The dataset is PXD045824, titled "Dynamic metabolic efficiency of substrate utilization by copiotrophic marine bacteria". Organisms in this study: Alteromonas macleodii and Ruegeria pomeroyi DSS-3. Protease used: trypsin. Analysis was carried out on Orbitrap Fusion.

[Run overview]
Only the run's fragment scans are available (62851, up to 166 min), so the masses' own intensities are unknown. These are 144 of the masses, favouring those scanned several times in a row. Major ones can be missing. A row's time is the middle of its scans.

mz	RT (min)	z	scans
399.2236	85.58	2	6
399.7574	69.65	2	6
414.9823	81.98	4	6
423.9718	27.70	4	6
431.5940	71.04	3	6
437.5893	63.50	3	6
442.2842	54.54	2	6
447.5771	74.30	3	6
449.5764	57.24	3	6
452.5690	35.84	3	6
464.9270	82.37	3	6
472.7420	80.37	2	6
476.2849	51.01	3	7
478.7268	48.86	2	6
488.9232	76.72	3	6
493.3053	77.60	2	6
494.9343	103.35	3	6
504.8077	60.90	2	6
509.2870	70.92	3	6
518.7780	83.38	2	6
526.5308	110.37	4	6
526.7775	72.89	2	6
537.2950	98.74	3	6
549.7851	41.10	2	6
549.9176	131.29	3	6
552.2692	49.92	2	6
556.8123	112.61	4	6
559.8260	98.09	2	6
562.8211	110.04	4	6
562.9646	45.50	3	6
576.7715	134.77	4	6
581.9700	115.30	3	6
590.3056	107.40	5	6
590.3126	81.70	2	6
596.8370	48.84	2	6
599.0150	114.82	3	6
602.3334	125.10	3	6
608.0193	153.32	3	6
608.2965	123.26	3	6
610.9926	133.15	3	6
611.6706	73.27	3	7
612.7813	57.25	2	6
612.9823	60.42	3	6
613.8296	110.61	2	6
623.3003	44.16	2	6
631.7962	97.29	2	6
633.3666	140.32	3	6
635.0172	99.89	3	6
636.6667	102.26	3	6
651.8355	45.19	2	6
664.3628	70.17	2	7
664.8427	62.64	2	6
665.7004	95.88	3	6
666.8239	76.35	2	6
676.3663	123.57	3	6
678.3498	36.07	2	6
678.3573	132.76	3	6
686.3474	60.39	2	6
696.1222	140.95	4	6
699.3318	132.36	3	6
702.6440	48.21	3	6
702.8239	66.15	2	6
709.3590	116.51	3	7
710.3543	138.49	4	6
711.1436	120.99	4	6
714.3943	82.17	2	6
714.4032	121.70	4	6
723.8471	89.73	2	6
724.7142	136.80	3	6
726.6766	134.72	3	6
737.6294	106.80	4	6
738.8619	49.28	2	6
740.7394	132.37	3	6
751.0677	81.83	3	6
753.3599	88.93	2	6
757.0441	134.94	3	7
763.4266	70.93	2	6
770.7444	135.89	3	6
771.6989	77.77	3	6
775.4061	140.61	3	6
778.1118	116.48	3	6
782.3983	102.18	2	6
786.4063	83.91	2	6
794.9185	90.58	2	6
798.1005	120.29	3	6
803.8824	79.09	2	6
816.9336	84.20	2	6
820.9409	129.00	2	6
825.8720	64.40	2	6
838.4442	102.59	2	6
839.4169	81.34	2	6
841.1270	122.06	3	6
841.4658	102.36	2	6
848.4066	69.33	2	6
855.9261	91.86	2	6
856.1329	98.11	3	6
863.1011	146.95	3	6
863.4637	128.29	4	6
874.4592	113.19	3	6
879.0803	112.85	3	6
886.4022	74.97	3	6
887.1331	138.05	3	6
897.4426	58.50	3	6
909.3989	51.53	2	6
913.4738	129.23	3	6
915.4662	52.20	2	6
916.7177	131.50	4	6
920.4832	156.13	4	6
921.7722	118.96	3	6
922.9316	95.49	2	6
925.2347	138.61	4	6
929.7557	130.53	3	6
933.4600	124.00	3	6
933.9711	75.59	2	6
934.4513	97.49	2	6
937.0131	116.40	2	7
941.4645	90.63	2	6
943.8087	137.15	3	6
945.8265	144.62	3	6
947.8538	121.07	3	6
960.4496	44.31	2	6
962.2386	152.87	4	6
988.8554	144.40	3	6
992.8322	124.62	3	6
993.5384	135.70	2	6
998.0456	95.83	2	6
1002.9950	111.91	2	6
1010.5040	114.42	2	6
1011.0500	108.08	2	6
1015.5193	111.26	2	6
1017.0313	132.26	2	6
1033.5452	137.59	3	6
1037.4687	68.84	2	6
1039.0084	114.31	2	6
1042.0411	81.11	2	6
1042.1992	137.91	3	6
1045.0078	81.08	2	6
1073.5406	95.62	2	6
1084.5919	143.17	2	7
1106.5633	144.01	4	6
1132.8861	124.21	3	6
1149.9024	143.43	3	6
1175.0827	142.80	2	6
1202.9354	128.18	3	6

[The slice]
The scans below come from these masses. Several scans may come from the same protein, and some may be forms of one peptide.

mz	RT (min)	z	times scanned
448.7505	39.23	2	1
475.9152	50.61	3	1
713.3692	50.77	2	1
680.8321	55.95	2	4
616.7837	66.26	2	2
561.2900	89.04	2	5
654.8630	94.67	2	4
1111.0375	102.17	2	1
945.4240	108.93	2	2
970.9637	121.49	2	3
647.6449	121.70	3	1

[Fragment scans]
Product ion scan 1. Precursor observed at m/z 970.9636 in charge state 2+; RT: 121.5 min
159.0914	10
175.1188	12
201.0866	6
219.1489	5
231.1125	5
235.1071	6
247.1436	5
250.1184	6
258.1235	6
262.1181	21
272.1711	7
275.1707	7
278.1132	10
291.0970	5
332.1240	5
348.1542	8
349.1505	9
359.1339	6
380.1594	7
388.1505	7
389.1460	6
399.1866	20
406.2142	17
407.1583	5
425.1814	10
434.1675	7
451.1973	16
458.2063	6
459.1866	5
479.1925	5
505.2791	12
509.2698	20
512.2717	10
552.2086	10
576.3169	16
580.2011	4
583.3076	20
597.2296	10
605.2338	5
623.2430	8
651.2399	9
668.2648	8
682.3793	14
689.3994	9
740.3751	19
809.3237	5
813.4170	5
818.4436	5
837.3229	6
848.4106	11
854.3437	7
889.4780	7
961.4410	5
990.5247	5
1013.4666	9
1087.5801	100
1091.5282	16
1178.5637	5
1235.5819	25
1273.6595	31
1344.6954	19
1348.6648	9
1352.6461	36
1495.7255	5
Top hit: GDFNYAWPTAEIAVMGAK
Conf.: near certain, 99%
From: Propionyl-CoA carboxylase beta chain (pccB, Q5LUG0)
Assignments: y3+ +GAK 275.1707 | y4+ +M 406.2142 | y5+ +V 505.2791 | y6+ +A 576.3169 | y7+ +I 689.3994 | y8+ +E 818.4436 | y9+ +A 889.4780 | y10+ +T 990.5247 | y11+ +P 1087.5801 | y12+ +W 1273.6595 | y13+ +A 1344.6954 | b4+ 434.1675 | b5+ +Y 597.2296 | b6+ +A 668.2648 | b7+ +W 854.3437 | b5-NH3+ 580.2011 | b6-NH3+ 651.2399 | b7-NH3+ 837.3229 | internal NYA 349.1505 | internal PTAE 399.1866 | internal FNY 425.1814 | internal PTAEI 512.2717 | internal PTAEIA 583.3076 | imm(W) 159.0914

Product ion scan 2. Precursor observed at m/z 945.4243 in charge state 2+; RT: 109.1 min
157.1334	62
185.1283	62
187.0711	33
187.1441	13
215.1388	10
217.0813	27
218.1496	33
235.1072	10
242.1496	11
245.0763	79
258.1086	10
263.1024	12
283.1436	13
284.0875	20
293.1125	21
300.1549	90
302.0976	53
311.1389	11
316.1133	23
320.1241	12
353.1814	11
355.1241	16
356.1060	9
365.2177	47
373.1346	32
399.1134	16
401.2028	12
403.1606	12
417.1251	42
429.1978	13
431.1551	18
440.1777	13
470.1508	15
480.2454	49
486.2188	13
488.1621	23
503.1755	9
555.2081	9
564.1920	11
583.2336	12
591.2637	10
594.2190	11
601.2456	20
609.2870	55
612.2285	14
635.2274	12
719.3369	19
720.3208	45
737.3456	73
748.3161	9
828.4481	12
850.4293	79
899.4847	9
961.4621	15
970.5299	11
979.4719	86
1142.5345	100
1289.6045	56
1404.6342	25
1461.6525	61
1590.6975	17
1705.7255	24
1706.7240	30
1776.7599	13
Top hit: IADEGDFYEIQEDFAK
Conf.: near certain, 99%
From: Propionyl-CoA carboxylase beta chain (pccB, Q5LUG0)
Assignments: y2+ +AK 218.1496 | y3+ +F 365.2177 | y4+ +D 480.2454 | y5+ +E 609.2870 | y6+ +Q 737.3456 | y7+ +I 850.4293 | y8+ +E 979.4719 | y9+ +Y 1142.5345 | y10+ +F 1289.6045 | y11+ +D 1404.6342 | y12+ +G 1461.6525 | y13+ +E 1590.6975 | y14+ +D 1705.7255 | y15+ +A 1776.7599 | b2+ +IA 185.1283 | b3+ +D 300.1549 | b4+ +E 429.1978 | b5+ +G 486.2188 | b6+ +D 601.2456 | b7+ +F 748.3161 | y6-H2O+ 719.3369 | y6-NH3+ 720.3208 | y8-H2O+ 961.4621 | b6-H2O+ 583.2336 | a2+ 157.1334 | a4+ 401.2028 | internal AD 187.0711 | internal DE-CO 217.0813 | internal DF-CO 235.1072 | internal IQ 242.1496 | internal DE 245.0763 | internal QE 258.1086 | internal DF 263.1024 | internal FY-CO 283.1436 | internal DEG-H2O 284.0875 | internal YE 293.1125 | internal DEG 302.0976 | internal FY 311.1389 | internal ADE 316.1133 | internal GDF 320.1241 | internal QED-H2O 355.1241 | internal QED 373.1346 | internal DEGD 417.1251 | internal FYE 440.1777 | internal DFYE 555.2081 | y14+ 13C 1706.7240

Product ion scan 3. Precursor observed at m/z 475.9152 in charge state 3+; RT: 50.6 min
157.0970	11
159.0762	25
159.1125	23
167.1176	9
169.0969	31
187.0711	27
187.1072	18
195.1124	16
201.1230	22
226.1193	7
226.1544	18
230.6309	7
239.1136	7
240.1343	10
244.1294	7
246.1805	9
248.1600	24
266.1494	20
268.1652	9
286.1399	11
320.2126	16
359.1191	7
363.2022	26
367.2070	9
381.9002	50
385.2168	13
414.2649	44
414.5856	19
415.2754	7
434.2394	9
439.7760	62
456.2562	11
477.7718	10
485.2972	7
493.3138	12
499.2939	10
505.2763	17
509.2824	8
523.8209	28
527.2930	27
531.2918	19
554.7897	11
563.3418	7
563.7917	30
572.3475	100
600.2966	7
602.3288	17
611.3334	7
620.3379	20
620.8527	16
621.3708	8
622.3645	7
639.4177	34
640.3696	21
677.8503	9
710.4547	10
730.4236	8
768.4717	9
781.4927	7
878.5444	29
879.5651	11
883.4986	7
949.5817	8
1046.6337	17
Top hit: ADLGDADKIAAHTK
Conf.: near certain, 99%
From: Propionyl-CoA carboxylase beta chain (pccB, Q5LUG0)
Assignments: y2+ +TK 248.1600 | y3+ +H 385.2168 | y4+ +A 456.2562 | y5+ +A 527.2930 | y7+ +KI 768.4717 | y8+ +D 883.4986 | y9++ +A 477.7718 | y11++ +GD 563.7917 | y12++ +L 620.3379 | y13++ +D 677.8503 | b2+ +AD 187.0711 | y3-H2O+ 367.2070 | y5-H2O+ 509.2824 | y6-H2O+ 622.3645 | y11-H2O++ 554.7897 | y12-H2O++ 611.3334 | a2+ 159.0762 | internal DLG 286.1399 | internal GDAD 359.1191
Another precursor seems to contribute: VSPPPAPAAPKPAVK, 3+, precursor 476.28. Ions: b2+ 187.1072 | y2+ 246.1805 | y6+ 639.4177 | y7+ 710.4547 | y8+ 781.4927 | y9+ 878.5444 | y10+ 949.5817 | y11+ 1046.6337

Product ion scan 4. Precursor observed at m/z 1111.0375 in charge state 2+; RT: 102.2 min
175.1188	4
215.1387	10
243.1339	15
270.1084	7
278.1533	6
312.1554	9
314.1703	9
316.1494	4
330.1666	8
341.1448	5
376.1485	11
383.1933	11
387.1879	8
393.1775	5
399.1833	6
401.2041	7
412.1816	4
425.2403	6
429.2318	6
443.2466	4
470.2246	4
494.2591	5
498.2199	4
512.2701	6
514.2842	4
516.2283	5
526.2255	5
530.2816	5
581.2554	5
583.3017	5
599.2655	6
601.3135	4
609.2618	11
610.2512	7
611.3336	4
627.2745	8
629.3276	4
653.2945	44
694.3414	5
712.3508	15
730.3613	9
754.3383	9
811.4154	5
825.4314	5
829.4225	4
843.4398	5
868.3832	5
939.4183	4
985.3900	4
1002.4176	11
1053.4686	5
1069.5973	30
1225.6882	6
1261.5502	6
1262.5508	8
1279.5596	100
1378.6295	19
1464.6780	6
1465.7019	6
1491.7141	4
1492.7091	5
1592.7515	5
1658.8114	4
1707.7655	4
Top hit: IEASLDTLVPENANTPYDMK
Conf.: near certain, 99%
From: Propionyl-CoA carboxylase beta chain (pccB, Q5LUG0)
Assignments: y2+ +MK 278.1533 | y3+ +D 393.1775 | y5+ +PY 653.2945 | y6+ +T 754.3383 | y7+ +N 868.3832 | y8+ +A 939.4183 | y9+ +N 1053.4686 | y11+ +PE 1279.5596 | y12+ +V 1378.6295 | y13+ +L 1491.7141 | y14+ +T 1592.7515 | y15+ +D 1707.7655 | b2+ +IE 243.1339 | b3+ +A 314.1703 | b4+ +S 401.2041 | b5+ +L 514.2842 | b7+ +DT 730.3613 | b8+ +L 843.4398 | y3-NH3+ 376.1485 | y11-H2O+ 1261.5502 | y11-NH3+ 1262.5508 | b4-H2O+ 383.1933 | b7-H2O+ 712.3508 | b8-H2O+ 825.4314 | a2+ 215.1387 | internal LDT-H2O 312.1554 | internal SLD 316.1494 | internal LDT 330.1666 | internal PEN 341.1448 | internal ASLD 387.1879 | internal PENA 412.1816 | internal DTLV 429.2318 | internal LDTL 443.2466 | internal PENAN 526.2255 | internal PENANT 627.2745 | y13+ 13C 1492.7091

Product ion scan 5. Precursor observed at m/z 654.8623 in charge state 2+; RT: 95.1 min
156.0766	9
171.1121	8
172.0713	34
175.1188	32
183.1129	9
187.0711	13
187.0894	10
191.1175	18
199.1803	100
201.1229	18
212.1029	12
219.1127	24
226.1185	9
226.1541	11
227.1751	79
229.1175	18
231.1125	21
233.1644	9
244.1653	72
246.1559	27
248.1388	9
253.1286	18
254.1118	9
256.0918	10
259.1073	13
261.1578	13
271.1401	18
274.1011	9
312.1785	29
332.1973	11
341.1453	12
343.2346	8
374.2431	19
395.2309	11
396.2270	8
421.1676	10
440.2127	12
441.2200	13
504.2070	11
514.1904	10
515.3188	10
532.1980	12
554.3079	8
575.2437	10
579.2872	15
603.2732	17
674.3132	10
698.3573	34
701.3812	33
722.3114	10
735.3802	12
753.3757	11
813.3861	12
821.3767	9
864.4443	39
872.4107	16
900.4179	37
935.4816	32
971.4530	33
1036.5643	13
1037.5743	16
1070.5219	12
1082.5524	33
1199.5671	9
Top hit: LLFAYGEATVPK
Conf.: near certain, 99%
From: Propionyl-CoA carboxylase beta chain (pccB, Q5LUG0)
Assignments: y2+ +PK 244.1653 | y3+ +V 343.2346 | y5+ +AT 515.3188 | y7+ +GE 701.3812 | y8+ +Y 864.4443 | y9+ +A 935.4816 | y10+ +F 1082.5524 | b2+ +LL 227.1751 | b3+ +F 374.2431 | y2-H2O+ 226.1541 | a2+ 199.1803 | internal LFA 332.1973
Another precursor seems to contribute: QFGDTLVEVASDGSIEHR, 3+, precursor 653.98. Ions: y1+ 175.1188 | y2+ 312.1785 | y3+ 441.2200 | y4+ 554.3079 | y6+ 698.3573 | y7+ 813.3861 | y8+ 900.4179 | y9+ 971.4530 | y10+ 1070.5219 | y11+ 1199.5671

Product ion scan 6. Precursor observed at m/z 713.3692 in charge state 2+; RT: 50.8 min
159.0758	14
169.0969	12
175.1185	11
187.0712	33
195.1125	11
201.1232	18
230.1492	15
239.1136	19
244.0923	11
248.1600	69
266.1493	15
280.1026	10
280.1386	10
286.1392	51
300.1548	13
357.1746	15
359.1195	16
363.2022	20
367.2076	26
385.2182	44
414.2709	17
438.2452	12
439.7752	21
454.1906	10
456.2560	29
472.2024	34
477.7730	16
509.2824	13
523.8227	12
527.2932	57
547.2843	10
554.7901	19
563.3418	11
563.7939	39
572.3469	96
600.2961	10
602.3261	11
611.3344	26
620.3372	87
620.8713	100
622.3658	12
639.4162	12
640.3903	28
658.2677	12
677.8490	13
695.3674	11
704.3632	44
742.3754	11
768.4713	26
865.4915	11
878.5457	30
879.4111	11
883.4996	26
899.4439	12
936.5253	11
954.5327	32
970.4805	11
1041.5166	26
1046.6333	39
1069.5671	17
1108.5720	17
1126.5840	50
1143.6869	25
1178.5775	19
Same neutral mass as scan 3, in a different charge state and at about the same time. Recurring here: that scan's y4+, y5+, y7+, y8+, y9++, y11++, y12++ and y13++.
Top hit: ADLGDADKIAAHTK
Conf.: near certain, 99%
From: Propionyl-CoA carboxylase beta chain (pccB, Q5LUG0)
Assignments: y2+ +TK 248.1600 | y3+ +H 385.2182 | y4+ +A 456.2560 | y5+ +A 527.2932 | y7+ +KI 768.4713 | y8+ +D 883.4996 | y9+ +A 954.5327 | y9++ 477.7730 | y10+ +D 1069.5671 | y11+ +G 1126.5840 | y11++ 563.7939 | y12++ +L 620.3372 | y13++ +D 677.8490 | b2+ +AD 187.0712 | b3+ +L 300.1548 | b4+ +G 357.1746 | b5+ +D 472.2024 | b7+ +AD 658.2677 | b9+ +KI 899.4439 | b10+ +A 970.4805 | b11+ +A 1041.5166 | b12+ +H 1178.5775 | y2-H2O+ 230.1492 | y3-H2O+ 367.2076 | y4-H2O+ 438.2452 | y5-H2O+ 509.2824 | y6-H2O+ 622.3658 | y8-H2O+ 865.4915 | y9-H2O+ 936.5253 | y11-H2O+ 1108.5720 | y11-H2O++ 554.7901 | y12-H2O++ 611.3344 | b5-H2O+ 454.1906 | a2+ 159.0758 | precursor-H2O++ 704.3632 | internal HT 239.1136 | internal GDA 244.0923 | internal AAH 280.1386 | internal DLG 286.1392 | internal GDAD 359.1195
Another precursor seems to contribute: VSPPPAPAAPKPAVK, 2+, precursor 713.92. Ions: y4+ 414.2709 | y6+ 639.4162 | y9+ 878.5457 | y11+ 1046.6333 | y12+ 1143.6869

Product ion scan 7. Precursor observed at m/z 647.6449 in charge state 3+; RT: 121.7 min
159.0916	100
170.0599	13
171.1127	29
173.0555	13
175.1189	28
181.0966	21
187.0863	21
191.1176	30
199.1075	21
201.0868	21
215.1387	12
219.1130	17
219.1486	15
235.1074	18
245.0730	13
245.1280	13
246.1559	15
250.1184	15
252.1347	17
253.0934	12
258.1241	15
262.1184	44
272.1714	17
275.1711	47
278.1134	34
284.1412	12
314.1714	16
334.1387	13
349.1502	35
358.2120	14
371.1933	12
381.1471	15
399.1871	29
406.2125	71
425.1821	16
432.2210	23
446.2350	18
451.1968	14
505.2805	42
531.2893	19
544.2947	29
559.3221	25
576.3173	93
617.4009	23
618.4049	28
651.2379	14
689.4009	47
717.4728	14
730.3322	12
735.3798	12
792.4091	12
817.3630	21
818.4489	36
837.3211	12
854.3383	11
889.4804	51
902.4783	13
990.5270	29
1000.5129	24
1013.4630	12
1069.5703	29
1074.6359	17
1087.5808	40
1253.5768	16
Same neutral mass as scan 1, at another charge and at about the same time. The peaks in common include that scan's y4+, y5+, y6+, y7+, y8+, y9+, y10+ and y11+.
Top hit: GDFNYAWPTAEIAVMGAK
Conf.: near certain, 99%
From: Propionyl-CoA carboxylase beta chain (pccB, Q5LUG0)
Assignments: y3+ +GAK 275.1711 | y4+ +M 406.2125 | y5+ +V 505.2805 | y6+ +A 576.3173 | y7+ +I 689.4009 | y8+ +E 818.4489 | y9+ +A 889.4804 | y10+ +T 990.5270 | y11+ +P 1087.5808 | y11++ 544.2947 | b2+ +GD 173.0555 | b7+ 854.3383 | y11-H2O+ 1069.5703 | b6-NH3+ 651.2379 | b7-NH3+ 837.3211 | internal AV 171.1127 | internal PT-H2O 181.0966 | internal PT 199.1075 | internal AE 201.0868 | internal YA 235.1074 | internal NY-CO 250.1184 | internal AW 258.1241 | internal FN 262.1184 | internal NY 278.1134 | internal WP 284.1412 | internal AEI 314.1714 | internal NYA 349.1502 | internal PTAE 399.1871 | internal FNY 425.1821 | imm(W) 159.0916

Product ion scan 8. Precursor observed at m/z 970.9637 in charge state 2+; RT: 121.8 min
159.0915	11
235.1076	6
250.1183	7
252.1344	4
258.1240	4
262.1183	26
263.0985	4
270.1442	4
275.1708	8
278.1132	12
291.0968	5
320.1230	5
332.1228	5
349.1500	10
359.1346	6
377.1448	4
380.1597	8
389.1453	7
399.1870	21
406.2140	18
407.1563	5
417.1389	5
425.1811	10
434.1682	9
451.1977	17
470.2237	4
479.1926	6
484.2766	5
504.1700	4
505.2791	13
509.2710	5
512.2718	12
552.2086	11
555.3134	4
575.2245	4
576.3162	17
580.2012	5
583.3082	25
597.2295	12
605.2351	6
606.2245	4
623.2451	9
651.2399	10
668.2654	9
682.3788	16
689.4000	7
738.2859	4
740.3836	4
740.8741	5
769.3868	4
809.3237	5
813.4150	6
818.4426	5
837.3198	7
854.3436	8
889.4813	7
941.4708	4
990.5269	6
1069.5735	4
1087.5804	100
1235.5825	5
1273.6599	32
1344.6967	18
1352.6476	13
The same neutral mass as scan 7, at another charge and at about the same time. Recurring here: scan 7's y4+, y5+, y6+, y7+, y8+, y9+, y10+ and y11+.
Top hit: GDFNYAWPTAEIAVMGAK
Conf.: near certain, 99%
From: Propionyl-CoA carboxylase beta chain (pccB, Q5LUG0)
Assignments: y3+ +GAK 275.1708 | y4+ +M 406.2140 | y5+ +V 505.2791 | y6+ +A 576.3162 | y7+ +I 689.4000 | y8+ +E 818.4426 | y9+ +A 889.4813 | y10+ +T 990.5269 | y11+ +P 1087.5804 | y12+ +W 1273.6599 | y13+ +A 1344.6967 | b3+ +GDF 320.1230 | b4+ +N 434.1682 | b5+ +Y 597.2295 | b6+ +A 668.2654 | b7+ +W 854.3436 | y11-H2O+ 1069.5735 | b4-NH3+ 417.1389 | b5-NH3+ 580.2012 | b6-NH3+ 651.2399 | b7-NH3+ 837.3198 | internal YA 235.1076 | internal NY-CO 250.1183 | internal PTA-H2O 252.1344 | internal AW 258.1240 | internal FN 262.1183 | internal PTA 270.1442 | internal NY 278.1132 | internal NYA 349.1500 | internal DFN 377.1448 | internal PTAE 399.1870 | internal FNY 425.1811 | internal PTAEI 512.2718 | internal PTAEIA 583.3082 | imm(W) 159.0915

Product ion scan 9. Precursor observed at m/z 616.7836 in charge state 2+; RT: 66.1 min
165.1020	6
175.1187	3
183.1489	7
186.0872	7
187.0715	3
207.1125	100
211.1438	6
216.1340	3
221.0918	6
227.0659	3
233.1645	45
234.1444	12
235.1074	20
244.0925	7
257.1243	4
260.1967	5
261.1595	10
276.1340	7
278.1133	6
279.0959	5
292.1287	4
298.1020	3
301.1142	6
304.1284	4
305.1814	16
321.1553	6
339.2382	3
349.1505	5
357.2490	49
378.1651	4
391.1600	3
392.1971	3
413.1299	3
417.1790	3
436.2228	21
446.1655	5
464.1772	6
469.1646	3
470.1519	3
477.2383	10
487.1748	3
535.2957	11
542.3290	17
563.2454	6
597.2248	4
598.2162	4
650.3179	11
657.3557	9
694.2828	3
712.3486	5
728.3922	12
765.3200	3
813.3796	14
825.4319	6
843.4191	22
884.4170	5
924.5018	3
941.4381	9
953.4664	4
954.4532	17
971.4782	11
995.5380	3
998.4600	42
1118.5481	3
Top hit: AYGGAYDVMASK
Conf.: near certain, 99%
From: Propionyl-CoA carboxylase beta chain (pccB, Q5LUG0)
Assignments: y2+ +SK 234.1444 | y3+ +A 305.1814 | y4+ +M 436.2228 | y5+ +V 535.2957 | y6+ +D 650.3179 | y7+ +Y 813.3796 | y8+ +A 884.4170 | y9+ +G 941.4381 | y10+ +G 998.4600 | b2+ +AY 235.1074 | b3+ +G 292.1287 | b4+ +G 349.1505 | y2-H2O+ 216.1340 | a2+ 207.1125 | a4+ 321.1553 | internal GGA 186.0872 | internal YG 221.0918 | internal YGG 278.1133 | internal YD 279.0959 | internal YDV 378.1651 | internal DVMA 417.1790
Another precursor seems to contribute: LFQDADGQPLK, 2+, precursor 616.32. Ions: y2+ 260.1967 | b2+ 261.1595 | y3+ 357.2490 | y5+ 542.3290 | y6+ 657.3557 | y7+ 728.3922 | y8+ 843.4191 | y9+ 971.4782 | y10+ 1118.5481

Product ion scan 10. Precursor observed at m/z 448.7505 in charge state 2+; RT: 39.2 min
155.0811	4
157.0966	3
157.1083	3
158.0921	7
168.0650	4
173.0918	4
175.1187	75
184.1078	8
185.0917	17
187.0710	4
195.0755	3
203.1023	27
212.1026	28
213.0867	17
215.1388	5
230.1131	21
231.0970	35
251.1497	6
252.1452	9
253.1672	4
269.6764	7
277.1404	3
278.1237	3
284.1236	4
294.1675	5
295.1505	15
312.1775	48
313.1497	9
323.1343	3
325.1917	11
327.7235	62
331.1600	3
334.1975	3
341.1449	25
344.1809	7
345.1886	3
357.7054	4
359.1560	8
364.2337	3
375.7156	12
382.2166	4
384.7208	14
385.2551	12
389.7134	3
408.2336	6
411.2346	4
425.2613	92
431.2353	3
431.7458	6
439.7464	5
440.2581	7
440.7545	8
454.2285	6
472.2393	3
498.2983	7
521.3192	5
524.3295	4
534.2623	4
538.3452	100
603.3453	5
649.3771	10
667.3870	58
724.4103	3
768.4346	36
Top hit: GATEIIHR
Conf.: near certain, 99%
From: Propionyl-CoA carboxylase beta chain (pccB, Q5LUG0)
Assignments: y1+ +R 175.1187 | y2+ +H 312.1775 | y3+ +I 425.2613 | y4+ +I 538.3452 | y4++ 269.6764 | y5+ +E 667.3870 | y5++ 334.1975 | y6+ +T 768.4346 | y6++ 384.7208 | b3+ +GAT 230.1131 | b4+ +E 359.1560 | b5+ +I 472.2393 | y1-H2O+ 157.1083 | y1-NH3+ 158.0921 | y2-H2O+ 294.1675 | y2-NH3+ 295.1505 | y3-NH3+ 408.2336 | y4-NH3+ 521.3192 | y5-H2O+ 649.3771 | y5-H2O++ 325.1917 | y6-H2O++ 375.7156 | y7-H2O++ 411.2346 | b3-H2O+ 212.1026 | b4-H2O+ 341.1449 | b5-H2O+ 454.2285 | a4+ 331.1600 | precursor-H2O++ 439.7464 | internal AT-H2O 155.0811 | internal AT 173.0918 | internal TE-CO 203.1023 | internal TE-H2O 213.0867 | internal TE 231.0970 | internal IH 251.1497 | internal TEI 344.1809 | internal IIH 364.2337

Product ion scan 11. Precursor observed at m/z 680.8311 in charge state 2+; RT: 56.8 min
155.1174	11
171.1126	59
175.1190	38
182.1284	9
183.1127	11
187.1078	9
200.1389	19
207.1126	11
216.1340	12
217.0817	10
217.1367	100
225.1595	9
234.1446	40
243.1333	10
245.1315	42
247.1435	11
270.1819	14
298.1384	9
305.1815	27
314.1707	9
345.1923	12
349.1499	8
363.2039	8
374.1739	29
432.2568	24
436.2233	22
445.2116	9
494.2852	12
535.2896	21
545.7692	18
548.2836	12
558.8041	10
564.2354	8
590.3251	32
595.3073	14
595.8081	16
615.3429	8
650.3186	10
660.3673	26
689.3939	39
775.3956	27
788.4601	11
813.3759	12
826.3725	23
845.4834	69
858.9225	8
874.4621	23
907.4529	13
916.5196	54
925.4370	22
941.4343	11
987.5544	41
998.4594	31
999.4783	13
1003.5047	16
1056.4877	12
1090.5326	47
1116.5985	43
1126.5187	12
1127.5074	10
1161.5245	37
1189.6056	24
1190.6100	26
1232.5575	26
Against scan 9, this peptide measures about 128.10 Da heavier. The peaks in common include that scan's y2+, y3+, y4+, y5+, y6+, y7+, y9+ and y10+. Shifted by that mass: scan 9's b2+ to 363.2039 (b3+ here).
Top hit: KAYGGAYDVMASK
Conf.: near certain, 99%
From: Propionyl-CoA carboxylase beta chain (pccB, Q5LUG0)
Assignments: y2+ +SK 234.1446 | y3+ +A 305.1815 | y4+ +M 436.2233 | y5+ +V 535.2896 | y6+ +D 650.3186 | y7+ +Y 813.3759 | y9+ +GA 941.4343 | y10+ +G 998.4594 | y11+ +Y 1161.5245 | y12+ +A 1232.5575 | b2+ +KA 200.1389 | b3+ +Y 363.2039 | b6+ +GGA 548.2836 | b8+ +YD 826.3725 | b9+ +V 925.4370 | b10+ +M 1056.4877 | b11+ +A 1127.5074 | y2-H2O+ 216.1340 | b2-H2O+ 182.1284 | b2-NH3+ 183.1127 | b3-H2O+ 345.1923 | internal AYGG 349.1499
Another precursor seems to contribute: MLEAAGVVGKTER, 2+, precursor 680.86. Ions: y1+ 175.1190 | b2+ 245.1315 | b3+ 374.1739 | b4+ 445.2116 | y5+ 590.3251 | y6+ 689.3939 | y7+ 788.4601 | y8+ 845.4834 | y9+ 916.5196 | y10+ 987.5544 | y11+ 1116.5985

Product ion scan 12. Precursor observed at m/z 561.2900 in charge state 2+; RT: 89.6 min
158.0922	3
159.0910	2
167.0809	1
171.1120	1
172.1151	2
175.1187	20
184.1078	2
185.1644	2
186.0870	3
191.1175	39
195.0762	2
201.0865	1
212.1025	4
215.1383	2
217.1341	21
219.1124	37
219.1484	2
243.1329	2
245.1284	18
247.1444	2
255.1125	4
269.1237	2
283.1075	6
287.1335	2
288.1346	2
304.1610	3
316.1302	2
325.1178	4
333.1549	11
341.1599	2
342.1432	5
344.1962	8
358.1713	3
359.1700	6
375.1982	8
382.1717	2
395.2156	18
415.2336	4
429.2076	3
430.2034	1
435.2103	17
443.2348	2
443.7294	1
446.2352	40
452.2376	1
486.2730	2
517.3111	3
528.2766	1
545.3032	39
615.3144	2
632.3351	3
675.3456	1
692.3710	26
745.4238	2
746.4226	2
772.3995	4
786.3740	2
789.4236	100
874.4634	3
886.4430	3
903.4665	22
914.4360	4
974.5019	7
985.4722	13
Top hit: FANPFVAAER
Conf.: near certain, 99%
From: Propionyl-CoA carboxylase beta chain (pccB, Q5LUG0)
Assignments: y1+ +R 175.1187 | y2+ +E 304.1610 | y3+ +A 375.1982 | y4+ +A 446.2352 | y5+ +V 545.3032 | y6+ +F 692.3710 | y7+ +P 789.4236 | y7++ 395.2156 | y8+ +N 903.4665 | y8++ 452.2376 | y9+ +A 974.5019 | b2+ +FA 219.1124 | b3+ +N 333.1549 | b4+ +P 430.2034 | y1-NH3+ 158.0922 | y2-NH3+ 287.1335 | y3-NH3+ 358.1713 | y4-NH3+ 429.2076 | y5-NH3+ 528.2766 | y6-NH3+ 675.3456 | y7-NH3+ 772.3995 | y8-NH3+ 886.4430 | y8-H2O++ 443.2348 | b3-NH3+ 316.1302 | a2+ 191.1175 | internal VA 171.1120 | internal NP-CO 184.1078 | internal AN 186.0870 | internal AE 201.0865 | internal NP 212.1025 | internal PF-CO 217.1341 | internal FV-CO 219.1484 | internal PF 245.1284 | internal FV 247.1444 | internal PFV 344.1962 | internal NPF 359.1700 | internal PFVA 415.2336 | internal PFVAA 486.2730 | internal PFVAAE 615.3144

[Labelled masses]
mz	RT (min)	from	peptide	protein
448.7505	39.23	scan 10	GATEIIHR	pccB
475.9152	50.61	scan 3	ADLGDADKIAAHTK	pccB
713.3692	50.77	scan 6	ADLGDADKIAAHTK	pccB
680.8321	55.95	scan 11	KAYGGAYDVMASK	pccB
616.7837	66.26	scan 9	AYGGAYDVMASK	pccB
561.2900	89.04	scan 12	FANPFVAAER	pccB
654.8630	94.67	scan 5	LLFAYGEATVPK	pccB
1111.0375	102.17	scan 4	IEASLDTLVPENANTPYDMK	pccB
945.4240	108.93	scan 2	IADEGDFYEIQEDFAK	pccB
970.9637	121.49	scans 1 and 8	GDFNYAWPTAEIAVMGAK	pccB
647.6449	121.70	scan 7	GDFNYAWPTAEIAVMGAK	pccB

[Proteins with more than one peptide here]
- Scans 1, 2, 3, 4, 5, 6, 7, 8, 9, 10, 11 and 12: 9 peptides of Propionyl-CoA carboxylase beta chain (pccB, Q5LUG0). These scans cover residues 265-284, 290-305, 382-393, 400-412, 416-455 and 461-470 of its 510 residues.